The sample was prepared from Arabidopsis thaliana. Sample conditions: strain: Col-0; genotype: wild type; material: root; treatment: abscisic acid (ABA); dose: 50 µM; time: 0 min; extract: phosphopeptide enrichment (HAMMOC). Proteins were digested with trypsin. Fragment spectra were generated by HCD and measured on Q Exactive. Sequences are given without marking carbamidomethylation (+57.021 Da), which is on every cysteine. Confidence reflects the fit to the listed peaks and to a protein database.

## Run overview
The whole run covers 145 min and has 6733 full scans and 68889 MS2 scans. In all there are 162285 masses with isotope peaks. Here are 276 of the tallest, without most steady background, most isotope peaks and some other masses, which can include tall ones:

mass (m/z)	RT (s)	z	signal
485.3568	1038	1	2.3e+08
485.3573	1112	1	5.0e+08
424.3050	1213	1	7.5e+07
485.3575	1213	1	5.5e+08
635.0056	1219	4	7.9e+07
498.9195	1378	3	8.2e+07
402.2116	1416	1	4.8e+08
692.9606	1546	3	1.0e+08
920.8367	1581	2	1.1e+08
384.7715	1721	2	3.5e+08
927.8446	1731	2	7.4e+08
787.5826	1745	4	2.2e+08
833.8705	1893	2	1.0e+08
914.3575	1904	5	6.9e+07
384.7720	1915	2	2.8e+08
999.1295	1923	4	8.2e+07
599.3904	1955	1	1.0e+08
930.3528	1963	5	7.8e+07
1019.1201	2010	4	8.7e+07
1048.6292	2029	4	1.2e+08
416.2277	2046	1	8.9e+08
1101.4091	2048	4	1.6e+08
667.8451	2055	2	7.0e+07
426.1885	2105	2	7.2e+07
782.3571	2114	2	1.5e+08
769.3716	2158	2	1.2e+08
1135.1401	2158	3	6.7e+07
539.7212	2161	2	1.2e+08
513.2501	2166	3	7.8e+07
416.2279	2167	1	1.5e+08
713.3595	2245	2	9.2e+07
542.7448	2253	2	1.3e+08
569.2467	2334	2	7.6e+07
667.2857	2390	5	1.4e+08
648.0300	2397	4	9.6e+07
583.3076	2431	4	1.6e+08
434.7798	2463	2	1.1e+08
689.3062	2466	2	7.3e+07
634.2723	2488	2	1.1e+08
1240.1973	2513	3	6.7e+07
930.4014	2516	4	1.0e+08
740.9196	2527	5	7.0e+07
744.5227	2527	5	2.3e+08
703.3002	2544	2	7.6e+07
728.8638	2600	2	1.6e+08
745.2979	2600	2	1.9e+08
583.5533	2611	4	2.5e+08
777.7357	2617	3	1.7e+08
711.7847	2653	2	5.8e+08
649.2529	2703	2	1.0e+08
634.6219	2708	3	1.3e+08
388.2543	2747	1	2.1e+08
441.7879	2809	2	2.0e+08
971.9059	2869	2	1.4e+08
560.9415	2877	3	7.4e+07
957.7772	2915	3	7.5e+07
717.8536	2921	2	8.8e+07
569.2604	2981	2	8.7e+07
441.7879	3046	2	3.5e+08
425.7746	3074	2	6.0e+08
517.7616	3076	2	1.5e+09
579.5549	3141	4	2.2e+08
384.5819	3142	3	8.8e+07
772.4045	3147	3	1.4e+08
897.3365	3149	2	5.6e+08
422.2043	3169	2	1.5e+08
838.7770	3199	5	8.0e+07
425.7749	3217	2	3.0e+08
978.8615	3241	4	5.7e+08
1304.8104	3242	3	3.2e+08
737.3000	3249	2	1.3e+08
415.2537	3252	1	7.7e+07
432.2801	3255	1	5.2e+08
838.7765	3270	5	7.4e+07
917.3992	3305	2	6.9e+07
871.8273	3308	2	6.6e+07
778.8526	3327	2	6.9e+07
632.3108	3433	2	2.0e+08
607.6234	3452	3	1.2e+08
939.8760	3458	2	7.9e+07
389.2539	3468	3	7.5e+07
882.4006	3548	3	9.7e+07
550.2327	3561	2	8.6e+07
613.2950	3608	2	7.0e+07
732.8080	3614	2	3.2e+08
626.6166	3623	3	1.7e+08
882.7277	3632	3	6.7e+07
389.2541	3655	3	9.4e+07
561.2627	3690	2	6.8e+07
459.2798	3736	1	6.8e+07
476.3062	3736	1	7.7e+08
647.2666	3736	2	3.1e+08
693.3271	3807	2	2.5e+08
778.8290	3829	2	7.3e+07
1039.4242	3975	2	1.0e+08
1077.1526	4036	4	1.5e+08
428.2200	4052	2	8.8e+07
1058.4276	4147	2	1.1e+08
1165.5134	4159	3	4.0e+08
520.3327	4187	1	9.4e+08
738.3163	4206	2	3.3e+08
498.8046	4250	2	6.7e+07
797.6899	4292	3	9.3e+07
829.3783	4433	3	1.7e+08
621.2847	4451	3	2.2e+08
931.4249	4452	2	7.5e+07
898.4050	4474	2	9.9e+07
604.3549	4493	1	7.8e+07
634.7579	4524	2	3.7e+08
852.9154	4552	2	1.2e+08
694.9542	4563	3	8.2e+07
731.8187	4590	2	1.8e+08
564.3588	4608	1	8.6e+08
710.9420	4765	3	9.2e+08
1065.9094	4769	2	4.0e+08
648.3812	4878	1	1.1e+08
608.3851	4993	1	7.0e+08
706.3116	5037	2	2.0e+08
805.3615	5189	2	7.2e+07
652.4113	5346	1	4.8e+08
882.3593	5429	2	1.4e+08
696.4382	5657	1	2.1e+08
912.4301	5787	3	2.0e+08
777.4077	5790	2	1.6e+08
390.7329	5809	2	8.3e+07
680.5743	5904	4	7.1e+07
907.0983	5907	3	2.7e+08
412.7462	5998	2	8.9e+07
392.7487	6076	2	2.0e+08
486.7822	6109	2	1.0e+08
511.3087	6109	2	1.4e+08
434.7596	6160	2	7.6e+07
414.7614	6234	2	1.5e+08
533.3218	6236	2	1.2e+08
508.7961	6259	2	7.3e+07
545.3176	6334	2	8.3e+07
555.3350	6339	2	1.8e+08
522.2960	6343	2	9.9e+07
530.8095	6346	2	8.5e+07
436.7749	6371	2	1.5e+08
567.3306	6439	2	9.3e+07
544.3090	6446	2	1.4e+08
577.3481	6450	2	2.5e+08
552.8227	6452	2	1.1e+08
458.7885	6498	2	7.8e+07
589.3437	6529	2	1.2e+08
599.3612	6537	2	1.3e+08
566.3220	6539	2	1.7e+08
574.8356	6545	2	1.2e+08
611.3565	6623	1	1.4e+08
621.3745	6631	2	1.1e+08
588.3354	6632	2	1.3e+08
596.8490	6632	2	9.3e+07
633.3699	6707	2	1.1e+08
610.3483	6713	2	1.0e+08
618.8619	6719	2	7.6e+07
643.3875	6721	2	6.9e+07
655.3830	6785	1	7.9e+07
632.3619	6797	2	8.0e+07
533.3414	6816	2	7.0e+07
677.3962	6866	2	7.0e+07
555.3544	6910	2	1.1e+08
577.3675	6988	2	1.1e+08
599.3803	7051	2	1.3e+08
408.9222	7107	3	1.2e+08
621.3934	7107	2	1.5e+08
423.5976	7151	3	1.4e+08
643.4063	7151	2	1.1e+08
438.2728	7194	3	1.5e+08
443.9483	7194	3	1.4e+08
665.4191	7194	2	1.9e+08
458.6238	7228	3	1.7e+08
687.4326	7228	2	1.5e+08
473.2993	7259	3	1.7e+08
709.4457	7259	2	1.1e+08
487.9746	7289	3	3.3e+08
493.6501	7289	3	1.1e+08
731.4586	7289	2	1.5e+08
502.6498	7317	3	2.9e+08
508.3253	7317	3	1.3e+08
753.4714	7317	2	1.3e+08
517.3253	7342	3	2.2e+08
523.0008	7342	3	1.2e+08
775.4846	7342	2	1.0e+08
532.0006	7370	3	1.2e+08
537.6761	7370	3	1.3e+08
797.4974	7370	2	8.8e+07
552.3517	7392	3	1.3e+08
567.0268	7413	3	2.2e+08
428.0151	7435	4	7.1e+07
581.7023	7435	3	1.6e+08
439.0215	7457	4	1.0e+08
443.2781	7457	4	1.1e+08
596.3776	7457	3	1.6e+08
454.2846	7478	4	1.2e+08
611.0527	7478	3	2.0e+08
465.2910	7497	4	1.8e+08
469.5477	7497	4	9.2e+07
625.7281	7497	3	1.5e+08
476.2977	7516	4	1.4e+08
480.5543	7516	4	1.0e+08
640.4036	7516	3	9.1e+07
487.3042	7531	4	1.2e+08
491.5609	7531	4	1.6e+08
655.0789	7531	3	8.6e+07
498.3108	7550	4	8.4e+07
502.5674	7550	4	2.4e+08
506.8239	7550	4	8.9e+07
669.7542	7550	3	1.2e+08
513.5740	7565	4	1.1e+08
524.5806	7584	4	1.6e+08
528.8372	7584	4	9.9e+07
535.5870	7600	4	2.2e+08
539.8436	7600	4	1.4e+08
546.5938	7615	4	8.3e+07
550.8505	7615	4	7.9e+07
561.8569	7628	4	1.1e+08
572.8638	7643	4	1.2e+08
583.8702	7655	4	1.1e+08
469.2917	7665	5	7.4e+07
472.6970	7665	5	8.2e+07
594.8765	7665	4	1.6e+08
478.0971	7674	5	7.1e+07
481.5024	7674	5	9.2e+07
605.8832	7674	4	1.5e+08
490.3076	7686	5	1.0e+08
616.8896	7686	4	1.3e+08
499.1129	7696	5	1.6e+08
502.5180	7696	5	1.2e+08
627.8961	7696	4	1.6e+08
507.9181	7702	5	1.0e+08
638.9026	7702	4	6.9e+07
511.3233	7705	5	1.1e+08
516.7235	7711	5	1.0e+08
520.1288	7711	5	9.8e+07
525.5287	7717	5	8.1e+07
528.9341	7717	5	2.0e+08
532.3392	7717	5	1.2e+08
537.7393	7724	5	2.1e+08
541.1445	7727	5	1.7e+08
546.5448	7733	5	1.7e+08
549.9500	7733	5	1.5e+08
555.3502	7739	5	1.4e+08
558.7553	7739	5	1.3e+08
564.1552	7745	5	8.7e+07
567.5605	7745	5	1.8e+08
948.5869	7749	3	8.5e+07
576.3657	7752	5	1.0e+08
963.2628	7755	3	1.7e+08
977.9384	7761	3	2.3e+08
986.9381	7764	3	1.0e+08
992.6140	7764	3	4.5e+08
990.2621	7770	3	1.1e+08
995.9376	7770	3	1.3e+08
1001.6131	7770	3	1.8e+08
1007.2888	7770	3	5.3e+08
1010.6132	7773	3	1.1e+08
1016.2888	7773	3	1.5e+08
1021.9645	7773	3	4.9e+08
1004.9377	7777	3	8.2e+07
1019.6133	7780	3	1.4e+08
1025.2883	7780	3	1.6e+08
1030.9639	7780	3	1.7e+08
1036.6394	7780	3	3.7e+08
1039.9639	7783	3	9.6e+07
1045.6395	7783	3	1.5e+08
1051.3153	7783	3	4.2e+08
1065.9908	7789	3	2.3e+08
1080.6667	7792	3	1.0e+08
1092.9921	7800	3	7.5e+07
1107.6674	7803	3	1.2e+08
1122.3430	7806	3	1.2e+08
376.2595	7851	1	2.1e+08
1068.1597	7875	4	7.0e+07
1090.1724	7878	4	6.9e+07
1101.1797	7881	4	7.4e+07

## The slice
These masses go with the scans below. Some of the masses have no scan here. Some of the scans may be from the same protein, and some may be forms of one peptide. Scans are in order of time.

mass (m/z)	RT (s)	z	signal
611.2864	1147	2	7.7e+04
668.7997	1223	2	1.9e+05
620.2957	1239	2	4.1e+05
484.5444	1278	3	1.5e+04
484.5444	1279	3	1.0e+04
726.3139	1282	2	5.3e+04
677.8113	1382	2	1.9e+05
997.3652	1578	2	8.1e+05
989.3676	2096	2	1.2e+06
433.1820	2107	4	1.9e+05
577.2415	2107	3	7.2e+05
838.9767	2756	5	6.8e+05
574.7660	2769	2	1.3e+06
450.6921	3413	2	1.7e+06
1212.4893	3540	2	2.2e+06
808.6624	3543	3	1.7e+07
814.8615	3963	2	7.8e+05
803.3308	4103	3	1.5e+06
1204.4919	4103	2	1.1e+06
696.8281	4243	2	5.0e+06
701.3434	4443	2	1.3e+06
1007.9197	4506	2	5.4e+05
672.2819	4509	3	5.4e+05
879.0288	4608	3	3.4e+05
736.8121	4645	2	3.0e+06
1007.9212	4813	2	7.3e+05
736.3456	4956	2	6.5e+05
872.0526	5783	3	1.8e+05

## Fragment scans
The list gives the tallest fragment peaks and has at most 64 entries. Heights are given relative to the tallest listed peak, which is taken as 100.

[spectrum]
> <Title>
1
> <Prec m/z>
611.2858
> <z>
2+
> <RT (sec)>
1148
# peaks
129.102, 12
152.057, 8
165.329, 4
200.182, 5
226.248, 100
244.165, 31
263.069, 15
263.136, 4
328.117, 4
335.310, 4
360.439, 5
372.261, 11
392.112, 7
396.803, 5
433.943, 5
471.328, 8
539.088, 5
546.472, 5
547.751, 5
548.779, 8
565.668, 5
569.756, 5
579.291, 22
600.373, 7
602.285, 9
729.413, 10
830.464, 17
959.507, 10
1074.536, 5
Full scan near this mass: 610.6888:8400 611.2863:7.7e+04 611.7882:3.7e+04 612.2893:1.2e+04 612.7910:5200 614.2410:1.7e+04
Proposed sequence: M(+15.99)DETEEVKPK - 0.99
From: FAM10 family protein At4g22670 (At4g22670, Q93YR3)
Marked peaks: 129.10 = y1-H2O; 244.17 = y2; 263.07 = b2; 328.12 = b3-CH4SO; 372.26 = y3; 392.11 = b3; 471.33 = y4; 579.29 = precursor-CH4SO^2; 600.37 = y5; 602.29 = precursor-H2O^2; 729.41 = y6; 830.46 = y7; 959.51 = y8; 1074.54 = y9

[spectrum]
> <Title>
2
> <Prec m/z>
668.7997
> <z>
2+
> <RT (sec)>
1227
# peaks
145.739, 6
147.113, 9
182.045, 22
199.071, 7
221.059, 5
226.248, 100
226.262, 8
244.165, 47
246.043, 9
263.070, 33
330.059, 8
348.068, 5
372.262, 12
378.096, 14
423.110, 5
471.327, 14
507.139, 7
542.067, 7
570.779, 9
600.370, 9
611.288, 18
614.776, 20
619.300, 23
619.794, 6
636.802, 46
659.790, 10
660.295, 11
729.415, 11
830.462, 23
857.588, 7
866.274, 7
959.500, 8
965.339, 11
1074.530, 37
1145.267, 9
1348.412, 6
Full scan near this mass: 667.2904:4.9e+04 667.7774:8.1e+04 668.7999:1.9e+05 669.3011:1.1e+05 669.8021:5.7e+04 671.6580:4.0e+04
Relative to scan 1, this peptide measures about 115.03 Da heavier. Shared peaks include that scan's y2, y3, y4, y5, y6, y7, y8 and y9. Moved by the same mass: scan 1's b2 to 378.10 (b3 here), b3 to 507.14 (b4 here).
Proposed sequence: DM(+15.99)DETEEVKPK - 0.99
From: FAM10 family protein At4g22670 (At4g22670, Q93YR3)
Marked peaks: 147.11 = y1; 199.07 = b2-CH4SO; 244.17 = y2; 263.07 = b2; 372.26 = y3; 378.10 = b3; 471.33 = y4; 507.14 = b4; 600.37 = y5; 611.29 = y10^2; 636.80 = precursor-CH4SO^2; 659.79 = precursor-H2O^2; 660.30 = precursor-NH3^2; 729.42 = y6; 830.46 = y7; 866.27 = b7; 959.50 = y8; 965.34 = b8; 1074.53 = y9

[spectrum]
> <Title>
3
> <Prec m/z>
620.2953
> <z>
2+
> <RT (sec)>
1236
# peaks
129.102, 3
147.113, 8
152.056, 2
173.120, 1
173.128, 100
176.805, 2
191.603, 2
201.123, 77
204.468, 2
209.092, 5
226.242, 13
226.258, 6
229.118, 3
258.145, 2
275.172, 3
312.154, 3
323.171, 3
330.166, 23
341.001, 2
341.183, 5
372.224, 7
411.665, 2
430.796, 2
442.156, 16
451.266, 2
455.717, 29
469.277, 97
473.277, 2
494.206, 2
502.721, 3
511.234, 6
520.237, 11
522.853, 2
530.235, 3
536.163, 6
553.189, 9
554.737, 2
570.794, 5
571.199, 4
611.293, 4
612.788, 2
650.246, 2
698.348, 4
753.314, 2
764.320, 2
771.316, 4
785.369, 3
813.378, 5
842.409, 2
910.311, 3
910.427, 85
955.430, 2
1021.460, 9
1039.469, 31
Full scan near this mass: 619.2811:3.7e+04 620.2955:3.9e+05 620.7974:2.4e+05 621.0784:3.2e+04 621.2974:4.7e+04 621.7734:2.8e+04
Proposed sequence: TVEPDNDPPQK - 0.99
From: FAM10 family protein At4g22670 (At4g22670, Q93YR3)
Marked peaks: 129.10 = y1-H2O; 147.11 = y1; 173.13 = a2; 201.12 = b2; 229.12 = internal VE; 258.15 = y2-NH3; 275.17 = y2; 312.15 = b3-H2O; 323.17 = internal PPQ; 330.17 = b3; 372.22 = y3; 442.16 = internal PDND; 451.27 = y4-H2O; 455.72 = y8^2; 469.28 = y4; 511.23 = y9-H2O^2; 520.24 = y9^2; 611.29 = precursor-H2O^2; 698.35 = y6; 771.32 = b7; 813.38 = y7; 910.43 = y8; 1021.46 = y9-H2O; 1039.47 = y9

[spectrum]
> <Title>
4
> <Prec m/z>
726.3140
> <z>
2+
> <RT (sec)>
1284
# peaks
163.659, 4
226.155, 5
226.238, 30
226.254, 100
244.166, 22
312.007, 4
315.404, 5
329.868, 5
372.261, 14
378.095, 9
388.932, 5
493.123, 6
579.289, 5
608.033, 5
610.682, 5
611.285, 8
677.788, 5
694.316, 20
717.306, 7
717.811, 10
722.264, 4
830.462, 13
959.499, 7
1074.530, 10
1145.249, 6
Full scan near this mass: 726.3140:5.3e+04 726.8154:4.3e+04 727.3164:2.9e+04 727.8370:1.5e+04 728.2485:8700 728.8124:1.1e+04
Against scan 2, this peptide measures about 115.03 Da heavier. The peaks in common include scan 2's y2, y3, y7, y8, y9 and y10^2. Shifted by that mass: scan 2's b2 to 378.10 (b3 here), b3 to 493.12 (b4 here).
Proposed sequence: DDM(+15.99)DETEEVKPK - 0.99
From: FAM10 family protein At4g22670 (At4g22670, Q93YR3)
Marked peaks: 226.16 = y2-H2O; 244.17 = y2; 372.26 = y3; 378.10 = b3; 493.12 = b4; 579.29 = y10-CH4SO^2; 611.29 = y10^2; 694.32 = precursor-CH4SO^2; 717.31 = precursor-H2O^2; 717.81 = precursor-H2O^2 13C; 830.46 = y7; 959.50 = y8; 1074.53 = y9

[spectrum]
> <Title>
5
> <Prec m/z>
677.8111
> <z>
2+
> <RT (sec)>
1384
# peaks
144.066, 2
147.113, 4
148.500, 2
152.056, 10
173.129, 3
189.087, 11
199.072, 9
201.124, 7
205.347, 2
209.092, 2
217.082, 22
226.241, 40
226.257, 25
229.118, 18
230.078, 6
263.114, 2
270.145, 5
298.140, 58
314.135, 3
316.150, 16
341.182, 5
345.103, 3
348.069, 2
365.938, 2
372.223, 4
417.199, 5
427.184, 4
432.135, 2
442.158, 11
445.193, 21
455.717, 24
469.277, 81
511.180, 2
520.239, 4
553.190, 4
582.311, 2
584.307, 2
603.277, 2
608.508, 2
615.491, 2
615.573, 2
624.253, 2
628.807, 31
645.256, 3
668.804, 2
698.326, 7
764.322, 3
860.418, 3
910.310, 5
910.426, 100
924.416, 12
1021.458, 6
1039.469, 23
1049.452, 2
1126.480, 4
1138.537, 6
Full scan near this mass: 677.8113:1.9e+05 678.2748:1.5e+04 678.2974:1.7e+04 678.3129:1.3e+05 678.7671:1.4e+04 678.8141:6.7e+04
Compared with scan 3, this peptide measures about 115.03 Da heavier. Shared peaks include that scan's y1, y3, y4, y8, y8^2, y9 and y9^2. Moved by the same mass: that scan's b2 to 316.15 (b3 here), b3 to 445.19 (b4 here).
Proposed sequence: DTVEPDNDPPQK - 0.99
From: FAM10 family protein At4g22670 (At4g22670, Q93YR3)
Marked peaks: 147.11 = y1; 173.13 = internal TV-CO; 189.09 = a2; 199.07 = b2-H2O; 201.12 = internal TV; 217.08 = b2; 229.12 = internal VE; 230.08 = internal DN; 298.14 = b3-H2O; 316.15 = b3; 345.10 = internal DND; 372.22 = y3; 417.20 = a4; 427.18 = b4-H2O; 442.16 = internal PDND; 445.19 = b4; 455.72 = y8^2; 469.28 = y4; 520.24 = y9^2; 584.31 = y5; 668.80 = precursor-H2O^2; 910.43 = y8; 1021.46 = y9-H2O; 1039.47 = y9; 1138.54 = y10

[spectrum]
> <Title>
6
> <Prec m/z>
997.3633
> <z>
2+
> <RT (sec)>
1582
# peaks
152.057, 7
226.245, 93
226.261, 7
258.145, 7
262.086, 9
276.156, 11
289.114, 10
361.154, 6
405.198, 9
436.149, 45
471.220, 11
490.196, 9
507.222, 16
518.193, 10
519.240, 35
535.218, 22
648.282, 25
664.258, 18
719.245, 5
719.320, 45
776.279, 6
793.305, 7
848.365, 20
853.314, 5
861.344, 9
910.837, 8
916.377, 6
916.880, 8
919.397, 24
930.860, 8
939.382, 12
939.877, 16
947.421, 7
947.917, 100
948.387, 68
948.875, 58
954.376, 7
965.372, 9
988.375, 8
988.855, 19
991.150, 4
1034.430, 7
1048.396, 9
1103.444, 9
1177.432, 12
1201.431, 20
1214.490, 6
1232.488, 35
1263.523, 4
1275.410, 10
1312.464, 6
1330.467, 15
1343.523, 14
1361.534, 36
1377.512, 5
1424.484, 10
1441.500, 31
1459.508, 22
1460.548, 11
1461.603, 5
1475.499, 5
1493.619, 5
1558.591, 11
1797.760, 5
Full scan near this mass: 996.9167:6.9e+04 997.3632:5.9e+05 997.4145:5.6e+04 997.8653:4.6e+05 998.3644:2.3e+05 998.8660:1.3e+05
Proposed sequence: SSNM(+15.99)VEES(+79.97)DAEAENEEK - 0.99
From: Acyl-CoA-binding domain-containing protein 3 (ACBP3, Q9STX1)
Marked peaks: 258.15 = y2-H2O; 262.09 = internal NM(+15.99); 276.16 = y2; 289.11 = b3; 361.15 = internal NM(+15.99)V; 405.20 = y3; 436.15 = b4; 471.22 = b5-CH4SO; 490.20 = internal NM(+15.99)VE; 507.22 = a5; 518.19 = b5-NH3; 519.24 = y4; 535.22 = b5; 648.28 = y5; 664.26 = b6; 719.32 = y6; 776.28 = b7-NH3; 793.31 = b7; 848.37 = y7; 853.31 = y14^2; 861.34 = y15-H3PO4^2; 919.40 = y8; 948.39 = precursor-H3PO4^2; 988.86 = precursor-NH3^2; 1034.43 = y9; 1048.40 = b10-H3PO4; 1103.44 = y10-H3PO4; 1177.43 = b11-H3PO4; 1201.43 = y10; 1232.49 = y11-H3PO4; 1275.41 = b11; 1312.46 = y11-H2O; 1330.47 = y11; 1361.53 = y12-H3PO4; 1377.51 = b13-H3PO4; 1441.50 = y12-H2O; 1459.51 = y12; 1475.50 = b13; 1558.59 = y13

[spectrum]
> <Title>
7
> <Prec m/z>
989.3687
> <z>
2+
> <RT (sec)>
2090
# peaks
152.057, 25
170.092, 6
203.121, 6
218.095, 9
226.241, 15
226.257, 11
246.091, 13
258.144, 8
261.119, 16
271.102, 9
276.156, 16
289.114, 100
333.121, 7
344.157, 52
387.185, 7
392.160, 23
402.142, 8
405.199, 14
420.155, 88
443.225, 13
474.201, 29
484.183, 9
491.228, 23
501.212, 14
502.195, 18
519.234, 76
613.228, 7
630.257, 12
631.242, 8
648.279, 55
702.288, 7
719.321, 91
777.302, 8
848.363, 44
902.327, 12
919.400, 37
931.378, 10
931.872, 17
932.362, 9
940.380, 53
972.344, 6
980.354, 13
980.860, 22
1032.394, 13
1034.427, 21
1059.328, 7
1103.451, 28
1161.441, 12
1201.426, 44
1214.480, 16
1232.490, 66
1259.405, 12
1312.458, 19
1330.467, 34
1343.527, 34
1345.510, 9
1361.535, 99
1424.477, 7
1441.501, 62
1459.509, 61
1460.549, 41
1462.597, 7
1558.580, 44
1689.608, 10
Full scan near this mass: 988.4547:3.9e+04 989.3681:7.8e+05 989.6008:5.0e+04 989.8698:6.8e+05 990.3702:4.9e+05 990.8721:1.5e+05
Against scan 6, this peptide measures about 15.99 Da lighter. The peaks in common include scan 6's y3, y4, y6, y7, y8, y9, y10 and y13. Moved by the same mass: that scan's b4 to 420.16, b7 to 777.30, b11 to 1259.41, b13 to 1459.51.
Proposed sequence: SSNMVEES(+79.97)DAEAENEEK - 0.99
From: Acyl-CoA-binding domain-containing protein 3 (ACBP3, Q9STX1)
Marked peaks: 218.10 = internal NM-CO; 246.09 = internal NM; 258.14 = y2-H2O; 261.12 = a3; 271.10 = b3-H2O; 276.16 = y2; 289.11 = b3; 333.12 = internal SNM; 387.19 = y3-H2O; 392.16 = a4; 402.14 = b4-H2O; 405.20 = y3; 420.16 = b4; 474.20 = internal NMVE; 501.21 = b5-H2O; 502.20 = b5-NH3; 519.23 = y4; 630.26 = b6-H2O; 631.24 = b6-NH3; 702.29 = y6-NH3; 719.32 = y6; 777.30 = b7; 848.36 = y7; 902.33 = y15^2; 919.40 = y8; 940.38 = precursor-H3PO4^2; 980.35 = precursor-H2O^2; 980.86 = precursor-NH3^2; 1032.39 = b10-H3PO4; 1034.43 = y9; 1059.33 = b9; 1103.45 = y10-H3PO4; 1161.44 = b11-H3PO4; 1201.43 = y10; 1232.49 = b12-H3PO4; 1259.41 = b11; 1312.46 = b12-H2O; 1330.47 = b12; 1361.54 = b13-H3PO4; 1441.50 = b13-H2O; 1459.51 = b13; 1558.58 = y13; 1689.61 = y14

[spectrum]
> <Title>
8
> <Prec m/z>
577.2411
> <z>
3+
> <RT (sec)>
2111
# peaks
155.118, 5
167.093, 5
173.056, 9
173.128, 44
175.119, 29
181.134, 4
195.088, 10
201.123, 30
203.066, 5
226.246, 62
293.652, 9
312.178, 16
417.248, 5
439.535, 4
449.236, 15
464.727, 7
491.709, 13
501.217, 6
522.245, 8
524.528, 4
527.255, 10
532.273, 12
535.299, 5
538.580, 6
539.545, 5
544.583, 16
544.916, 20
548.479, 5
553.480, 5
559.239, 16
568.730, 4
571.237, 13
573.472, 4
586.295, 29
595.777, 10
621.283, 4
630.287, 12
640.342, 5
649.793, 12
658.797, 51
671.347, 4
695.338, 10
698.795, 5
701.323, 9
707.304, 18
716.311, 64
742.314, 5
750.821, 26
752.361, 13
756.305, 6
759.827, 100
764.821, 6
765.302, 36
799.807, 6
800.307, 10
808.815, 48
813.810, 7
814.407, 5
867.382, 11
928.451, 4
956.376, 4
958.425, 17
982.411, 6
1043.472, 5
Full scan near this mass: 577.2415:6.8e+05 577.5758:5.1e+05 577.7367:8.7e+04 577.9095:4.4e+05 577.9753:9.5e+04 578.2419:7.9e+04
Proposed sequence: LSDGS(+79.97)FDNLDHHHR - 0.99
From: F14N23.31 (Q9SY85)
Marked peaks: 173.06 = internal DG; 173.13 = a2; 175.12 = y1; 201.12 = b2; 203.07 = internal SD; 293.65 = y4^2; 312.18 = y2; 449.24 = y3; 464.73 = y7^2; 522.25 = y8^2; 539.55 = y13^3; 544.58 = precursor-H3PO4^3; 544.92 = precursor-H3PO4^3 13C; 571.24 = precursor-H2O^3; 586.30 = y4; 595.78 = y9^2; 630.29 = y10-H3PO4^2; 658.80 = y11-H3PO4^2; 701.32 = y5; 716.31 = y12-H3PO4^2; 759.83 = y13-H3PO4^2; 765.30 = y12^2; 799.81 = y13-H2O^2; 800.31 = y13-NH3^2; 808.82 = y13^2; 814.41 = y6; 928.45 = y7; 1043.47 = y8

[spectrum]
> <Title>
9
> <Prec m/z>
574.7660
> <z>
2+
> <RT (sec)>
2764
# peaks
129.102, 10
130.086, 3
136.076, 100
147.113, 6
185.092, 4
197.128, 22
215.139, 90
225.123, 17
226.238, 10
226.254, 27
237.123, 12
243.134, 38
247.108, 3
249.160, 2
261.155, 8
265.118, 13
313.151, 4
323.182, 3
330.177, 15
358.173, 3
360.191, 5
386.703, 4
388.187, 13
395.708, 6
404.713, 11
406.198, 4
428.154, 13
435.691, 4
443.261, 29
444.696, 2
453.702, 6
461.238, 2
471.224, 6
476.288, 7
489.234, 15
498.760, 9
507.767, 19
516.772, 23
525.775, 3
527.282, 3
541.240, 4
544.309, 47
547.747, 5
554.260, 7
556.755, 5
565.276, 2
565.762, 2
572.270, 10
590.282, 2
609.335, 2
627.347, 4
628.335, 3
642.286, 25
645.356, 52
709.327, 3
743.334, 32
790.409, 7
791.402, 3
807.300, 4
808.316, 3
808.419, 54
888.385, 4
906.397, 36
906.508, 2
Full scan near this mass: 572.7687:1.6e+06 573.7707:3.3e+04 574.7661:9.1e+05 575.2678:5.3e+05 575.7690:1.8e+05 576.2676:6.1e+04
Proposed sequence: ELYTTLS(+79.97)NK - 0.99
From: AT3g18560/K24M9_5 (At3g18560, Q9LII3)
Marked peaks: 129.10 = y1-H2O; 130.09 = y1-NH3; 136.08 = imm Y; 147.11 = y1; 215.14 = a2; 225.12 = b2-H2O; 237.12 = internal YT-CO; 243.13 = b2; 247.11 = internal YT-H2O; 261.16 = y2; 265.12 = internal YT; 323.18 = y6-H3PO4^2; 330.18 = y3-H3PO4; 388.19 = b3-H2O; 404.71 = y7-H3PO4^2; 406.20 = b3; 428.15 = y3; 443.26 = y4-H3PO4; 444.70 = y7-H2O^2; 453.70 = y7^2; 489.23 = b4-H2O; 525.78 = precursor-H3PO4^2; 541.24 = y4; 544.31 = y5-H3PO4; 565.76 = precursor-H2O^2; 590.28 = b5-H2O; 642.29 = y5; 645.36 = y6-H3PO4; 743.33 = y6; 808.42 = y7-H3PO4; 906.40 = y7

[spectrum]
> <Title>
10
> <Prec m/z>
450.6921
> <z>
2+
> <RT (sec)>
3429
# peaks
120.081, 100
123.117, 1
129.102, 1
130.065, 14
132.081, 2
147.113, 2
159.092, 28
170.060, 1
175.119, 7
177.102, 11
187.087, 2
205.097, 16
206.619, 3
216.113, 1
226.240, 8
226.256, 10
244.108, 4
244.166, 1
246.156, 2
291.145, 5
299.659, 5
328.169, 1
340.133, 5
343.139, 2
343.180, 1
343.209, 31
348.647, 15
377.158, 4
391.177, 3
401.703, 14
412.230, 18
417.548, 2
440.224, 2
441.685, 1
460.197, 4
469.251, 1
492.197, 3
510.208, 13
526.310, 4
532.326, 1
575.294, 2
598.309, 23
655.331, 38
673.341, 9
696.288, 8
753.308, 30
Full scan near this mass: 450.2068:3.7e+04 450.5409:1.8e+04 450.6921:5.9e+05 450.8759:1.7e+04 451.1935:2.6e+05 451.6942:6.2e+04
Proposed sequence: FGWS(+79.97)PAR - 0.99
From: AT3g18560/K24M9_5 (At3g18560, Q9LII3)
Marked peaks: 120.08 = imm F; 159.09 = imm W; 175.12 = y1; 177.10 = a2; 187.09 = b2-H2O; 205.10 = b2; 206.62 = y4-H3PO4^2; 216.11 = internal GW-CO; 244.11 = internal GW; 246.16 = y2; 299.66 = y5-H3PO4^2; 328.17 = y6-H3PO4^2; 340.13 = y5-NH3^2; 343.21 = y3; 348.65 = y5^2; 377.16 = y6^2; 391.18 = b3; 401.70 = precursor-H3PO4^2; 412.23 = y4-H3PO4; 441.69 = precursor-H2O^2; 460.20 = b4-H3PO4; 492.20 = y4-H2O; 510.21 = y4; 598.31 = y5-H3PO4; 655.33 = y6-H3PO4; 696.29 = y5; 753.31 = y6

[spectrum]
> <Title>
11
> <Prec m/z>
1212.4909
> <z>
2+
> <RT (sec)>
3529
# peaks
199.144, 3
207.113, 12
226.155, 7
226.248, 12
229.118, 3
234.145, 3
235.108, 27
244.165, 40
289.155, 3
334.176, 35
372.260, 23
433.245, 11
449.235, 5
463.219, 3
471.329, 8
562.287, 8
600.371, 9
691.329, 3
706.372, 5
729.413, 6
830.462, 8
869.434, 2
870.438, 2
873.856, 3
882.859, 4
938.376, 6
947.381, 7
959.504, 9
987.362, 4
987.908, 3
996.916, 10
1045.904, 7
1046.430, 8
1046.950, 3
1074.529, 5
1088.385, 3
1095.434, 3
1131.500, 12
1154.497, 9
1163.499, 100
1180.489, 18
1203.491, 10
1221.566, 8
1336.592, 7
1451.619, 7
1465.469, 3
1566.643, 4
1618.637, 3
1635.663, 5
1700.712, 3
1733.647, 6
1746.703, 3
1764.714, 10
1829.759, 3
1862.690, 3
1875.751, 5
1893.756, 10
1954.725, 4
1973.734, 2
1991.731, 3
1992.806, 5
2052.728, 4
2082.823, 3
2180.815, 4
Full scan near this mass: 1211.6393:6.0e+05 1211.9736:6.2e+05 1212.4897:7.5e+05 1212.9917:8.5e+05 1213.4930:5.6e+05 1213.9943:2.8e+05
Relative to scan 4, this peptide measures about 972.35 Da heavier. The peaks in common include that scan's y2, y3, y7, y8 and y9. Moved by the same mass: that scan's b4 to 1465.47 (b12 here).
Proposed sequence: SFVVEES(+79.97)DDDM(+15.99)DETEEVKPK - 0.99
From: FAM10 family protein At4g22670 (At4g22670, Q93YR3)
Marked peaks: 199.14 = internal VV; 207.11 = a2; 226.16 = y2-H2O; 229.12 = internal VE; 235.11 = b2; 244.17 = y2; 334.18 = b3; 372.26 = y3; 433.25 = b4; 471.33 = y4; 562.29 = b5; 600.37 = y5; 691.33 = b6; 729.41 = y6; 830.46 = y7; 882.86 = y15-H3PO4^2; 947.38 = y16-H3PO4^2; 959.50 = y8; 987.36 = y16-H2O^2; 996.92 = y17-H3PO4^2; 1045.90 = y17^2; 1074.53 = y9; 1088.39 = b9; 1095.43 = y18^2; 1163.50 = precursor-H3PO4^2; 1180.49 = precursor-CH4SO^2; 1203.49 = precursor-H2O^2; 1221.57 = y10; 1336.59 = y11; 1451.62 = y12; 1465.47 = b12; 1566.64 = y13; 1635.66 = y14-H3PO4; 1733.65 = y14; 1764.71 = y15-H3PO4; 1862.69 = y15; 1893.76 = y16-H3PO4; 1954.73 = b17-H3PO4; 1973.73 = y16-H2O; 1991.73 = y16; 1992.81 = y17-H3PO4; 2052.73 = b17; 2082.82 = b18-H3PO4; 2180.82 = b18

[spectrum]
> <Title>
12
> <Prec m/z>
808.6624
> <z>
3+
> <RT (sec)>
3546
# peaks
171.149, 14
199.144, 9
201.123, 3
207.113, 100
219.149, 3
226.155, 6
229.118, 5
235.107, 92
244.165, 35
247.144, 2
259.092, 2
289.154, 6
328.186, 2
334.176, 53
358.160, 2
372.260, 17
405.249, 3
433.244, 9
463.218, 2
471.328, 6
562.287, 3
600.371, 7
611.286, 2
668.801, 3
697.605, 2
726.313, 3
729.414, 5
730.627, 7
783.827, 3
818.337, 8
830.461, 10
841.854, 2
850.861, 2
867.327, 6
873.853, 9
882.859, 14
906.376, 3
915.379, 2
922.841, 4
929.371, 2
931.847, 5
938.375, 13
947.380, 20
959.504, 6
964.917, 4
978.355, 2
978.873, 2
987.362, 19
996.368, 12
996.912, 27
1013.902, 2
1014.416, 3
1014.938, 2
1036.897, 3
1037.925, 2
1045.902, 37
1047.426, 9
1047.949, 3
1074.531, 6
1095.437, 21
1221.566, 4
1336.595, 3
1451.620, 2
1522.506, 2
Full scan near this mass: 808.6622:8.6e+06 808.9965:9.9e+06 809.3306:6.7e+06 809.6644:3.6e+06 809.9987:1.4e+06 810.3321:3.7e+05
Same neutral mass as scan 11, in a different charge state and at about the same time. The peaks in common include scan 11's y7, y8, y9, y10, y11, y12, y17^2 and y18^2.
Proposed sequence: SFVVEES(+79.97)DDDM(+15.99)DETEEVKPK - 0.99
From: FAM10 family protein At4g22670 (At4g22670, Q93YR3)
Marked peaks: 171.15 = internal VV-CO; 199.14 = internal VV; 201.12 = internal VE-CO; 207.11 = a2; 219.15 = internal FV-CO; 226.16 = y2-H2O; 229.12 = internal VE; 235.11 = b2; 244.17 = y2; 247.14 = internal FV; 259.09 = internal EE; 328.19 = internal VVE; 334.18 = b3; 358.16 = internal VEE; 372.26 = y3; 405.25 = a4; 433.24 = b4; 471.33 = y4; 562.29 = b5; 600.37 = y5; 611.29 = y10^2; 668.80 = y11^2; 697.61 = y17^3; 726.31 = y12^2; 729.41 = y6; 730.63 = y18^3; 783.83 = y13^2; 818.34 = y14-H3PO4^2; 830.46 = y7; 867.33 = y14^2; 882.86 = y15-H3PO4^2; 922.84 = y15-H2O^2; 931.85 = y15^2; 947.38 = y16-H3PO4^2; 959.50 = y8; 987.36 = y16-H2O^2; 996.37 = y16^2; 996.91 = y17-H3PO4^2; 1013.90 = y17-CH4SO^2; 1036.90 = y17-H2O^2; 1045.90 = y17^2; 1074.53 = y9; 1095.44 = y18^2; 1221.57 = y10; 1336.60 = y11; 1451.62 = y12

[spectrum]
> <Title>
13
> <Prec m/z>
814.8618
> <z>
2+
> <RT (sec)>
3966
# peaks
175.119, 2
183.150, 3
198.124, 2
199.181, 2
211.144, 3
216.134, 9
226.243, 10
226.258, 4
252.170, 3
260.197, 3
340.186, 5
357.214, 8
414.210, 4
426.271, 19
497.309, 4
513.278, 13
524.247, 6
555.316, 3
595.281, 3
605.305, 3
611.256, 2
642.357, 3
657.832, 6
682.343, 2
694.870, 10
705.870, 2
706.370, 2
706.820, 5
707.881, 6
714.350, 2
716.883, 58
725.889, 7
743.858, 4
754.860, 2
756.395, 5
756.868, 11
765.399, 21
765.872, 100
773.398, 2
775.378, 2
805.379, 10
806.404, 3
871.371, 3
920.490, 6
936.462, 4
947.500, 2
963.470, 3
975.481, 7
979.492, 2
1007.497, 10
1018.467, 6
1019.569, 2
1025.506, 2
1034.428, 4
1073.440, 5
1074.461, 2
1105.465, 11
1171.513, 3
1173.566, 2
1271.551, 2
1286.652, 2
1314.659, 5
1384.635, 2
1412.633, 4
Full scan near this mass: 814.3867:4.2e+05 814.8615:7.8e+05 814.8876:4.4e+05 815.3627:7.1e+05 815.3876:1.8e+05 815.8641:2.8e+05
Proposed sequence: RSTS(+79.97)VPYYAPS(+79.97)IK - 0.75; RS(+79.97)TSVPYYAPS(+79.97)IK - 0.15; RST(+79.97)SVPYYAPS(+79.97)IK - 0.10
From: hypothetical protein (At4g36500, A0A654FW52)
Marked peaks (first sequence): 260.20 = y2; 414.21 = b4-H3PO4; 426.27 = y4-H3PO4; 497.31 = y5-H3PO4; 513.28 = b5-H3PO4; 524.25 = y4; 595.28 = y5; 611.26 = b5; 765.87 = precursor-H3PO4^2; 773.40 = b7-H3PO4; 871.37 = b7; 920.49 = y8-H3PO4; 936.46 = b8-H3PO4; 1007.50 = b9-H3PO4; 1018.47 = y8; 1019.57 = y9-H3PO4; 1034.43 = b8; 1105.47 = b9; 1271.55 = b11-H3PO4; 1384.64 = b12-H3PO4

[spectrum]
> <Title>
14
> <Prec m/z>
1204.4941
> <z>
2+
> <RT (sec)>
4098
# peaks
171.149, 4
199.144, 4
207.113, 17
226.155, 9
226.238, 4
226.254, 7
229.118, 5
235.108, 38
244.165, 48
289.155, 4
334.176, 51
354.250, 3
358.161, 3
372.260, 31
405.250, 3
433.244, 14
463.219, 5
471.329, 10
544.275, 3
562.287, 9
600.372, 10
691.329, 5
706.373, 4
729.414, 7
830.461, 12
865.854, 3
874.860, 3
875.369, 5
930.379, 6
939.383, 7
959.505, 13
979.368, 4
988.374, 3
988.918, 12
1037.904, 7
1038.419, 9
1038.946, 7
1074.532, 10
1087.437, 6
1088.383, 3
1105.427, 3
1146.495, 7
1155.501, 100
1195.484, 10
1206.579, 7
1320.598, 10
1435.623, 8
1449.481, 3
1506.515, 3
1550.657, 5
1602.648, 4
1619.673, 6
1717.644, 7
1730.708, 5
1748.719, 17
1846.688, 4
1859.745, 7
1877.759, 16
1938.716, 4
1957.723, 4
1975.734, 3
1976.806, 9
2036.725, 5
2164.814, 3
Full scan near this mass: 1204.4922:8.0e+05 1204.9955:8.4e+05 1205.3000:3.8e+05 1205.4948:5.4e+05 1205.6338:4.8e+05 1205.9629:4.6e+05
Relative to scan 12, the neutral mass is about 15.99 Da lighter. Recurring here: scan 12's y2, y3, y4, y5, y6, y7, y8 and y9. Moved by the same mass, divided by the ion's charge: that scan's y11 to 1320.60, y12 to 1435.62, y16^2 to 988.37, y17^2 to 1037.90, y18^2 to 1087.44.
Proposed sequence: SFVVEES(+79.97)DDDMDETEEVKPK - 0.99
From: FAM10 family protein At4g22670 (At4g22670, Q93YR3)
Marked peaks: 171.15 = internal VV-CO; 199.14 = internal VV; 207.11 = a2; 226.16 = y2-H2O; 229.12 = internal VE; 235.11 = b2; 244.17 = y2; 334.18 = b3; 354.25 = y3-H2O; 358.16 = internal VEE; 372.26 = y3; 405.25 = a4; 433.24 = b4; 471.33 = y4; 544.28 = b5-H2O; 562.29 = b5; 600.37 = y5; 691.33 = b6; 729.41 = y6; 830.46 = y7; 874.86 = y15-H3PO4^2; 875.37 = y15-H3PO4^2 13C; 939.38 = y16-H3PO4^2; 959.51 = y8; 979.37 = y16-H2O^2; 988.37 = y16^2; 988.92 = y17-H3PO4^2; 1037.90 = y17^2; 1074.53 = y9; 1087.44 = y18^2; 1088.38 = b9; 1105.43 = b10-H3PO4; 1155.50 = precursor-H3PO4^2; 1195.48 = precursor-H2O^2; 1320.60 = y11; 1435.62 = y12; 1449.48 = b12; 1550.66 = y13; 1619.67 = y14-H3PO4; 1717.64 = y14; 1748.72 = y15-H3PO4; 1846.69 = y15; 1877.76 = y16-H3PO4; 1957.72 = y16-H2O; 1975.73 = y16; 2036.73 = b17; 2164.81 = b18

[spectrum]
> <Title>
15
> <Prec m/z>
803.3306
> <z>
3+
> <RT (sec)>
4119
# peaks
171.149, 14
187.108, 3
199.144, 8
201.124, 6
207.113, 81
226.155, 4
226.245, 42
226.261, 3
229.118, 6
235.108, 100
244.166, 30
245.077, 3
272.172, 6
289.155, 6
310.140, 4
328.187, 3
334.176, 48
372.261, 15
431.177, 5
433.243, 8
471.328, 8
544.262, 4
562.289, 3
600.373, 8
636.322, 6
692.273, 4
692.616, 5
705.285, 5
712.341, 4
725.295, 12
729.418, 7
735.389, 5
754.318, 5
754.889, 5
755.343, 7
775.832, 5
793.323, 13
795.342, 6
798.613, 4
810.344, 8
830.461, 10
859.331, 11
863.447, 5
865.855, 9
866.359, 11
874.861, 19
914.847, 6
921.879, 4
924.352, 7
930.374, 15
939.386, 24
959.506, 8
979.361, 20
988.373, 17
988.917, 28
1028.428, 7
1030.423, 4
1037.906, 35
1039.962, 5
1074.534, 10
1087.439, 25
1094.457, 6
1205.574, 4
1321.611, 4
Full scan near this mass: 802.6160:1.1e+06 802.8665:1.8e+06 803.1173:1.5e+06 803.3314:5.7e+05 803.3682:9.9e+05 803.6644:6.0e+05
Same neutral mass as scan 14, in a different charge state and at about the same time. The peaks in common include scan 14's y5, y6, y7, y8, y9, y16^2, y17^2 and y18^2.
Proposed sequence: SFVVEES(+79.97)DDDMDETEEVKPK - 0.99
From: FAM10 family protein At4g22670 (At4g22670, Q93YR3)
Marked peaks: 171.15 = internal VV-CO; 199.14 = internal VV; 201.12 = internal VE-CO; 207.11 = a2; 226.16 = y2-H2O; 229.12 = internal VE; 235.11 = b2; 244.17 = y2; 245.08 = internal DE; 328.19 = internal VVE; 334.18 = b3; 372.26 = y3; 433.24 = b4; 471.33 = y4; 562.29 = b5; 600.37 = y5; 692.27 = y17^3; 725.30 = y18^3; 729.42 = y6; 775.83 = y13^2; 810.34 = y14-H3PO4^2; 830.46 = y7; 859.33 = y14^2; 874.86 = y15-H3PO4^2; 914.85 = y15-H2O^2; 939.39 = y16-H3PO4^2; 959.51 = y8; 979.36 = y16-H2O^2; 988.37 = y16^2; 988.92 = y17-H3PO4^2; 1037.91 = y17^2; 1074.53 = y9; 1087.44 = y18^2; 1205.57 = y10

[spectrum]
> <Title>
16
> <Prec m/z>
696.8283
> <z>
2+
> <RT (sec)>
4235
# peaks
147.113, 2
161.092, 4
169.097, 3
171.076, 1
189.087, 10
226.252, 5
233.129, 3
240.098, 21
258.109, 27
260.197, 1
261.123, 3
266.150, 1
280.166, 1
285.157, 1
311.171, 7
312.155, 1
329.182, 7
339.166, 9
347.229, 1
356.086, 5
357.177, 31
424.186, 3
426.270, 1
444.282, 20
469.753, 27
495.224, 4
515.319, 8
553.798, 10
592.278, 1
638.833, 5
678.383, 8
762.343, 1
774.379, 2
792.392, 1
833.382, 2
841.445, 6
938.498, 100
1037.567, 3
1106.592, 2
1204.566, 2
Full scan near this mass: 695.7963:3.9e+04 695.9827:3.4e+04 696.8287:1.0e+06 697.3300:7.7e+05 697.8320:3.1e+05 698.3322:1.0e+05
Proposed sequence: STS(+79.97)VPYYAPSIK - 0.99
From: hypothetical protein (At4g36500, A0A654FW52)
Marked peaks: 147.11 = y1; 161.09 = a2; 169.10 = internal AP; 171.08 = b2-H2O; 189.09 = b2; 233.13 = internal PY-CO; 258.11 = b3-H3PO4; 260.20 = y2; 261.12 = internal PY; 347.23 = y3; 356.09 = b3; 357.18 = b4-H3PO4; 424.19 = internal PYY; 426.27 = y4-H2O; 444.28 = y4; 469.75 = y8^2; 495.22 = internal PYYA; 515.32 = y5; 553.80 = y10-H3PO4^2; 592.28 = internal PYYAP; 678.38 = y6; 841.45 = y7; 938.50 = y8; 1037.57 = y9; 1106.59 = y10-H3PO4; 1204.57 = y10

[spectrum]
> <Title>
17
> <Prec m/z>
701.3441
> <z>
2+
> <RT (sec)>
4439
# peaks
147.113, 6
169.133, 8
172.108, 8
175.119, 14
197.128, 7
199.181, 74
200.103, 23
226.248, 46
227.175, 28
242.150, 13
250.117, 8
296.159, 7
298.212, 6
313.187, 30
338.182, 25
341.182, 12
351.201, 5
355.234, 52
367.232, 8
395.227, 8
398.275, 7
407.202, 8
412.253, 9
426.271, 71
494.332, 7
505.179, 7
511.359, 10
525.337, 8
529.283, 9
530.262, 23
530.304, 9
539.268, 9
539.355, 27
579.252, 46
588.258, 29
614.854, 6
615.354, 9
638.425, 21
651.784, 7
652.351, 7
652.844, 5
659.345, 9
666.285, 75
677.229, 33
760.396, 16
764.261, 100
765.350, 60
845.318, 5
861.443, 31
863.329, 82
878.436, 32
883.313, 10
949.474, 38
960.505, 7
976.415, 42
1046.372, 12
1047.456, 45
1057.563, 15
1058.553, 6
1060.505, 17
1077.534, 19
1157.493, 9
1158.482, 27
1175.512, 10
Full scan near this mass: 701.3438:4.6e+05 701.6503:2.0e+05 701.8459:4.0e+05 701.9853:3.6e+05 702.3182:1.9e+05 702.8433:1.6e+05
Proposed sequence: LIQALVSGDS(+79.97)YR - 0.99
From: G-type lectin S-receptor-like serine/threonine-protein kinase SD2-2 (SD22, Q39203)
Marked peaks: 172.11 = internal QA-CO; 175.12 = y1; 199.18 = a2; 200.10 = internal QA; 227.18 = b2; 242.15 = internal IQ; 313.19 = internal IQA; 338.18 = y2; 355.23 = b3; 398.28 = a4; 407.20 = y3-H3PO4; 412.25 = internal QALV; 426.27 = b4; 505.18 = y3; 511.36 = a5; 539.27 = y10-H3PO4^2; 539.36 = b5; 579.25 = y5-H3PO4; 588.26 = y10^2; 638.43 = b6; 652.35 = precursor-H3PO4^2; 666.29 = y6-H3PO4; 677.23 = y5; 764.26 = y6; 765.35 = y7-H3PO4; 845.32 = y7-H2O; 863.33 = y7; 878.44 = y8-H3PO4; 949.47 = y9-H3PO4; 976.42 = y8; 1047.46 = y9; 1077.53 = y10-H3PO4; 1157.49 = y10-H2O; 1158.48 = y10-NH3; 1175.51 = y10
Likely co-fragmented peptide: NYVDM(+15.99)DEYPVTTELQNR [z=3] - 530.30 = y4; 659.35 = y5; 760.40 = y6; 861.44 = y7; 883.31 = b7; 960.51 = y8; 1046.37 = b8; 1057.56 = y9

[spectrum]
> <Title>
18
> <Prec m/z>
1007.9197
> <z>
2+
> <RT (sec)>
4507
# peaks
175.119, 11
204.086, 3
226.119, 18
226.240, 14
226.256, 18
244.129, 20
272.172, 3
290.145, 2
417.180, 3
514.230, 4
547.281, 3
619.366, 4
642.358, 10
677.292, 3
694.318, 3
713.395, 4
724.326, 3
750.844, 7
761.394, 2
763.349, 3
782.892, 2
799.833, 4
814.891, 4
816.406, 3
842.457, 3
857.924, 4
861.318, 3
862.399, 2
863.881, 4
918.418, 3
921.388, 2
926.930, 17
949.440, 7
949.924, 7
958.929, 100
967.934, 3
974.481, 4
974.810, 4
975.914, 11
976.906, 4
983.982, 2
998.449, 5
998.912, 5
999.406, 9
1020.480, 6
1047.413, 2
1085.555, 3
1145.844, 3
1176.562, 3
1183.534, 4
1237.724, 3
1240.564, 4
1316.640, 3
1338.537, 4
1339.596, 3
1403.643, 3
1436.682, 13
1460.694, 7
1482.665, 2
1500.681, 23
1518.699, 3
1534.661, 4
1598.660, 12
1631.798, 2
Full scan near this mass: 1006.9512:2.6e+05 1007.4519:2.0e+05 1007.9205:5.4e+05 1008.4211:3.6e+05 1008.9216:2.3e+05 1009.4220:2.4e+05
Proposed sequence: (+42.01)-MDKPYGYASVS(+79.97)M(+15.99)SGIDR - 0.98
From: BI1-like protein (LFG5, Q94A20)
Marked peaks: 175.12 = y1; 244.13 = internal DK; 290.15 = y2; 417.18 = b3; 514.23 = b4; 547.28 = y5; 677.29 = b5; 694.32 = y6; 750.84 = y14-H3PO4^2; 763.35 = y7-H3PO4; 799.83 = y14^2; 814.89 = y15-H3PO4^2; 861.32 = y7; 862.40 = y8-H3PO4; 863.88 = y15^2; 921.39 = y16^2; 949.44 = y9-H3PO4; 958.93 = precursor-H3PO4^2; 975.91 = precursor-CH4SO^2; 998.91 = precursor-H2O^2; 999.41 = precursor-NH3^2; 1020.48 = y10-H3PO4; 1047.41 = y9; 1183.53 = y11-H3PO4; 1240.56 = y12-H3PO4; 1338.54 = y12; 1403.64 = y13-H3PO4; 1500.68 = y14-H3PO4; 1534.66 = y14-CH4SO; 1598.66 = y14

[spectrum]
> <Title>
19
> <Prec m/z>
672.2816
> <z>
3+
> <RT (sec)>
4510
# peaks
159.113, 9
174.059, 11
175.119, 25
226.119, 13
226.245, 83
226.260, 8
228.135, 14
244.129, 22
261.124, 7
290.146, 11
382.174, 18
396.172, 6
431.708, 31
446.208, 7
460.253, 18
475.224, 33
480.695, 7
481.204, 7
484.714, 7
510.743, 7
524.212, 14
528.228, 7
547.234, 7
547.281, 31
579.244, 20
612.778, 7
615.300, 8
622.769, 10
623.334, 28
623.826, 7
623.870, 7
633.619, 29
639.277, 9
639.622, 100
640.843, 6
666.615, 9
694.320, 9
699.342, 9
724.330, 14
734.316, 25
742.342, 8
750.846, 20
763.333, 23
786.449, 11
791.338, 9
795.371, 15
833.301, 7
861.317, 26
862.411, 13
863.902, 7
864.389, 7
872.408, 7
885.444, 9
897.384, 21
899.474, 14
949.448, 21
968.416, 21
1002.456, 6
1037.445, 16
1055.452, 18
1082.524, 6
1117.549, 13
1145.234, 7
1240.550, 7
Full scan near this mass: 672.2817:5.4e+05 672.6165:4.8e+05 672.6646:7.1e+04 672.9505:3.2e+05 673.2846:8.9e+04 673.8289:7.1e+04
Same neutral mass as scan 18, at another charge and at about the same time. Shared peaks include scan 18's y1, y2, y5, y6 and y7.
Proposed sequence: (+42.01)-MDKPYGYASVS(+79.97)M(+15.99)SGIDR - 0.98
From: BI1-like protein (LFG5, Q94A20)
Marked peaks: 174.06 = b1; 175.12 = y1; 244.13 = internal DK; 261.12 = internal PY; 290.15 = y2; 382.17 = y7-H3PO4^2; 431.71 = y8-H3PO4^2; 460.25 = y4; 475.22 = y9-H3PO4^2; 480.70 = y8^2; 484.71 = b8^2; 510.74 = y10-H3PO4^2; 524.21 = y9^2; 528.23 = b9^2; 547.28 = y5; 639.28 = internal PYGYAS; 639.62 = precursor-H3PO4^3; 694.32 = y6; 734.32 = b6; 750.85 = y14-H3PO4^2; 763.33 = y7-H3PO4; 861.32 = y7; 862.41 = y8-H3PO4; 872.41 = y16-H3PO4^2; 897.38 = b7; 949.45 = y9-H3PO4; 968.42 = b8; 1037.45 = b9-H2O; 1055.45 = b9; 1240.55 = y12-H3PO4

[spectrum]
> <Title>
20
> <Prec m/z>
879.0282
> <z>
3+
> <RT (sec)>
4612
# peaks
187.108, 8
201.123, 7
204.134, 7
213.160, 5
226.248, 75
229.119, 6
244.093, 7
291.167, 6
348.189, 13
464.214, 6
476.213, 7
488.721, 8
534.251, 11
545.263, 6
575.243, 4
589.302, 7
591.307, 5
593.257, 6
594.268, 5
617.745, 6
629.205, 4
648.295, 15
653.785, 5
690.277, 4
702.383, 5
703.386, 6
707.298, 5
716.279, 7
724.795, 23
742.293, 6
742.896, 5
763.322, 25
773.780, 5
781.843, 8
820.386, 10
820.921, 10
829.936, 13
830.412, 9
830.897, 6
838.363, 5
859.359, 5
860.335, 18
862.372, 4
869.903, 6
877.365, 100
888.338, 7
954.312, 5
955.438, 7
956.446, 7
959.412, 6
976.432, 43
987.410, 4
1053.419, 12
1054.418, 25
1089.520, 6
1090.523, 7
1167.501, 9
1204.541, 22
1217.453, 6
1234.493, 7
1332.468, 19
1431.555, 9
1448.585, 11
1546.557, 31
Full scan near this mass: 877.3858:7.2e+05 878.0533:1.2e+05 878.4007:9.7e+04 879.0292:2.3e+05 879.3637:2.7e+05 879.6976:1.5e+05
Proposed sequence: VSYNENLS(+79.97)DDDVDLVNDNGEGSGK - 0.99
From: J domain-containing protein (C24_LOCUS11789, A0A5S9XAS4)
Marked peaks: 187.11 = b2; 201.12 = internal DL-CO; 204.13 = y2; 213.16 = internal LV; 229.12 = internal DL; 244.09 = internal NE; 291.17 = y3; 348.19 = y4; 464.21 = b4; 488.72 = y10^2; 534.25 = y6; 545.26 = y11^2; 575.24 = b5-H2O; 593.26 = b5; 594.27 = y12-NH3^2; 648.30 = y7; 690.28 = b6-NH3; 707.30 = b6; 763.32 = y8; 820.39 = b7; 859.36 = y9-H2O; 860.34 = y9-NH3; 877.37 = y9; 959.41 = y10-NH3; 976.43 = y10; 1089.52 = y11; 1090.52 = y11 13C; 1204.54 = y12; 1234.49 = b11-H3PO4; 1332.47 = b11; 1448.59 = b13-H3PO4; 1546.56 = b13

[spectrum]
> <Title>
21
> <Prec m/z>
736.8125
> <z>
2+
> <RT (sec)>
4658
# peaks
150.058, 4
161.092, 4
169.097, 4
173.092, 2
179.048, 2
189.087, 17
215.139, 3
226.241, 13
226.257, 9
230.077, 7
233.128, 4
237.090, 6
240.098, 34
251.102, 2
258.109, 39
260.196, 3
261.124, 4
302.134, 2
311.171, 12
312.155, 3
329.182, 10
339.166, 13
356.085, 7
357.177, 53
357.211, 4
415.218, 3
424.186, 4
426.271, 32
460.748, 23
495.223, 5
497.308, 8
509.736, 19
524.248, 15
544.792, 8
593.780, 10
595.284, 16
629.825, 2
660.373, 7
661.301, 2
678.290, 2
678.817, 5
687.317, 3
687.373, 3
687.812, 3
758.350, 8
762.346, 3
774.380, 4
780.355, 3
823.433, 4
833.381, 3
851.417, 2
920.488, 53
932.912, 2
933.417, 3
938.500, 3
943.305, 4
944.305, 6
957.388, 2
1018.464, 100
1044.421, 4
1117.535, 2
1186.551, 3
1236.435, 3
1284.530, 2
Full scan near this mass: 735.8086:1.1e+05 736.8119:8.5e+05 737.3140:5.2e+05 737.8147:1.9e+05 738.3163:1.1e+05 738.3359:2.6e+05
Against scan 16, the neutral mass is about 79.97 Da heavier. Recurring here: scan 16's b2, b3 and y2. Moved by the same mass, divided by the ion's charge: that scan's y4 to 524.25, y5 to 595.28, y6 to 758.35, y8 to 1018.46, y8^2 to 509.74.
Proposed sequence: STS(+79.97)VPYYAPS(+79.97)IK - 0.99
From: hypothetical protein (At4g36500, A0A654FW52)
Marked peaks: 161.09 = a2; 169.10 = internal AP; 189.09 = b2; 233.13 = internal PY-CO; 258.11 = b3-H3PO4; 260.20 = y2; 261.12 = internal PY; 356.09 = b3; 357.18 = b4-H3PO4; 424.19 = internal PYY; 426.27 = y4-H3PO4; 460.75 = y8-H3PO4^2; 495.22 = internal PYYA; 497.31 = y5-H3PO4; 509.74 = y8^2; 524.25 = y4; 593.78 = y10-H3PO4^2; 595.28 = y5; 660.37 = y6-H3PO4; 758.35 = y6; 780.36 = b7-H3PO4; 823.43 = y7-H3PO4; 920.49 = y8-H3PO4; 1018.46 = y8; 1117.54 = y9; 1186.55 = y10-H3PO4; 1284.53 = y10

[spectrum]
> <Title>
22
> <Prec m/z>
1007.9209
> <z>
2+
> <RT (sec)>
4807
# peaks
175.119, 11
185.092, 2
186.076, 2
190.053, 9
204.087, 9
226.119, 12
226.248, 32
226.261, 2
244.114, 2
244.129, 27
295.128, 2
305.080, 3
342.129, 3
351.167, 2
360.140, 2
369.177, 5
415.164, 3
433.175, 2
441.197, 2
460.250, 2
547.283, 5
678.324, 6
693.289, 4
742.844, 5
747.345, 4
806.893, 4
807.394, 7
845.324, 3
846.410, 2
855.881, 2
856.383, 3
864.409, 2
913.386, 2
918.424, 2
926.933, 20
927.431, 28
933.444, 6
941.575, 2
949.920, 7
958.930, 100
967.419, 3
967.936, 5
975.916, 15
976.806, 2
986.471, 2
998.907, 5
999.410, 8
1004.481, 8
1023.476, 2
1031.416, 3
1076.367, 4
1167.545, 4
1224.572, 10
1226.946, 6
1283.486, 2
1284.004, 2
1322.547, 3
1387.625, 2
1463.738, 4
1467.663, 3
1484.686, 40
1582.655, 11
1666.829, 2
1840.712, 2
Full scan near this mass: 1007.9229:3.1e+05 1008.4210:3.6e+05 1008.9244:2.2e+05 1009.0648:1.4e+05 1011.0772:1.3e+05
Same neutral mass as scan 19, in a different charge state, but 5 min later. A modification may sit on another residue here, which would move the fragments between the two sites. The peaks in common include scan 19's y1, y4 and y5.
Proposed sequence: (+42.01)-M(+15.99)DKPYGYASVS(+79.97)MSGIDR - 0.98
From: BI1-like protein (LFG5, Q94A20)
Marked peaks: 175.12 = y1; 190.05 = b1; 244.13 = internal DK; 305.08 = b2; 369.18 = b3-CH4SO; 415.16 = b3-H2O; 433.18 = b3; 460.25 = y4; 547.28 = y5; 678.32 = y6; 693.29 = b5; 742.84 = y14-H3PO4^2; 747.35 = y7-H3PO4; 806.89 = y15-H3PO4^2; 807.39 = y15-H3PO4^2 13C; 845.32 = y7; 846.41 = y8-H3PO4; 855.88 = y15^2; 856.38 = y15^2 13C; 864.41 = y16-H3PO4^2; 913.39 = b7; 933.44 = y9-H3PO4; 958.93 = precursor-H3PO4^2; 975.92 = precursor-CH4SO^2; 998.91 = precursor-H2O^2; 999.41 = precursor-NH3^2; 1004.48 = y10-H3PO4; 1031.42 = y9; 1167.55 = y11-H3PO4; 1224.57 = y12-H3PO4; 1322.55 = y12; 1387.63 = y13-H3PO4; 1484.69 = y14-H3PO4; 1582.66 = y14; 1840.71 = b16

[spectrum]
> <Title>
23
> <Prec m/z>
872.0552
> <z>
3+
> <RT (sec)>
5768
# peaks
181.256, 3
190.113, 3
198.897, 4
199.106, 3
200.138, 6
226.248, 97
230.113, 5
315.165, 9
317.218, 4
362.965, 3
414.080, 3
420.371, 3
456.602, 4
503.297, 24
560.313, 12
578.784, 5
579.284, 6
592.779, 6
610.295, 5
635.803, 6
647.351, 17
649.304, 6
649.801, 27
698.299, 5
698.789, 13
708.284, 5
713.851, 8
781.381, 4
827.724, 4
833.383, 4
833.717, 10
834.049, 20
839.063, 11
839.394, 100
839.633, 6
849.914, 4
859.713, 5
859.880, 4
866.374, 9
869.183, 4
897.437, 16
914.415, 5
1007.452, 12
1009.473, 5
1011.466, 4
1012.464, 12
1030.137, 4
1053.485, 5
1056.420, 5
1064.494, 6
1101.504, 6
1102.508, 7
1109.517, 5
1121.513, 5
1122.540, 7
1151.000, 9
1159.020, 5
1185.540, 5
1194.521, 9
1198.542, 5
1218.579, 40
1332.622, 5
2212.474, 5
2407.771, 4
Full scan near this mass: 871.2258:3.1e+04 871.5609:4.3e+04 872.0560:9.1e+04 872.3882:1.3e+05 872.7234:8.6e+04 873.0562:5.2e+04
Proposed sequence: unidentified

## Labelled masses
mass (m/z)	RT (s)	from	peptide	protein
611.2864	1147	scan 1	M(+15.99)DETEEVKPK	At4g22670
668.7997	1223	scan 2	DM(+15.99)DETEEVKPK	At4g22670
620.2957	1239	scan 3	TVEPDNDPPQK	At4g22670
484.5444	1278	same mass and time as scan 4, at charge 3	DDM(+15.99)DETEEVKPK	At4g22670
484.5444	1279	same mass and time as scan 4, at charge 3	DDM(+15.99)DETEEVKPK	At4g22670
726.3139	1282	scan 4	DDM(+15.99)DETEEVKPK	At4g22670
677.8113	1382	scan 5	DTVEPDNDPPQK	At4g22670
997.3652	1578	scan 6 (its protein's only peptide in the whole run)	SSNM(+15.99)VEES(+79.97)DAEAENEEK	ACBP3 (rests on one peptide)
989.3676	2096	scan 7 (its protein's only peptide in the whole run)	SSNMVEES(+79.97)DAEAENEEK	ACBP3 (rests on one peptide)
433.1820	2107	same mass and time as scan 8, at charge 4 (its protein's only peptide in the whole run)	LSDGS(+79.97)FDNLDHHHR	F14N23.31 (Q9SY85) (rests on one peptide)
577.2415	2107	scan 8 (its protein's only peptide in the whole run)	LSDGS(+79.97)FDNLDHHHR	F14N23.31 (Q9SY85) (rests on one peptide)
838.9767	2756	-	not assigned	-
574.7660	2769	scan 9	ELYTTLS(+79.97)NK	AT3g18560/K24M9_5 (Q9LII3)
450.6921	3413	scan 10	FGWS(+79.97)PAR	AT3g18560/K24M9_5 (Q9LII3)
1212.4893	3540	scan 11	SFVVEES(+79.97)DDDM(+15.99)DETEEVKPK	At4g22670
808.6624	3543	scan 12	SFVVEES(+79.97)DDDM(+15.99)DETEEVKPK	At4g22670
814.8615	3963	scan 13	RSTS(+79.97)VPYYAPS(+79.97)IK (site uncertain)	hypothetical protein (A0A654FW52)
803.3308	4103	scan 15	SFVVEES(+79.97)DDDMDETEEVKPK	At4g22670
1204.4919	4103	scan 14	SFVVEES(+79.97)DDDMDETEEVKPK	At4g22670
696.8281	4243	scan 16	STS(+79.97)VPYYAPSIK	hypothetical protein (A0A654FW52)
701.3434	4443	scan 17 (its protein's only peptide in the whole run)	LIQALVSGDS(+79.97)YR	SD22 (rests on one peptide)
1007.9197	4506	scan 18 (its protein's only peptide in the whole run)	(+42.01)-MDKPYGYASVS(+79.97)M(+15.99)SGIDR	LFG5 (rests on one peptide)
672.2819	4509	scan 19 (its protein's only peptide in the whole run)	(+42.01)-MDKPYGYASVS(+79.97)M(+15.99)SGIDR	LFG5 (rests on one peptide)
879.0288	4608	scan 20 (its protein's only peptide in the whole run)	VSYNENLS(+79.97)DDDVDLVNDNGEGSGK	J domain-containing protein (A0A5S9XAS4) (rests on one peptide)
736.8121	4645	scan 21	STS(+79.97)VPYYAPS(+79.97)IK	hypothetical protein (A0A654FW52)
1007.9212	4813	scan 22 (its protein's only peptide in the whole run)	(+42.01)-M(+15.99)DKPYGYASVS(+79.97)MSGIDR	LFG5 (rests on one peptide)
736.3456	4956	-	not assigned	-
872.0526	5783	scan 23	not assigned	-

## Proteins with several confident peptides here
- Scans 1, 2, 3, 4, 5, 11, 12, 14 and 15: 6 peptides of FAM10 family protein At4g22670 (At4g22670, Q93YR3). These scans cover residues 57-76 and 96-107 of its 441 residues.
- Scans 9 and 10: 2 peptides of AT3g18560/K24M9_5 (At3g18560, Q9LII3). These scans cover residues 73-79 and 90-98 of its 195 residues.
- Scans 13, 16 and 21: 2 peptides of hypothetical protein (At4g36500, A0A654FW52). These scans cover residues 36-48 of its 122 residues.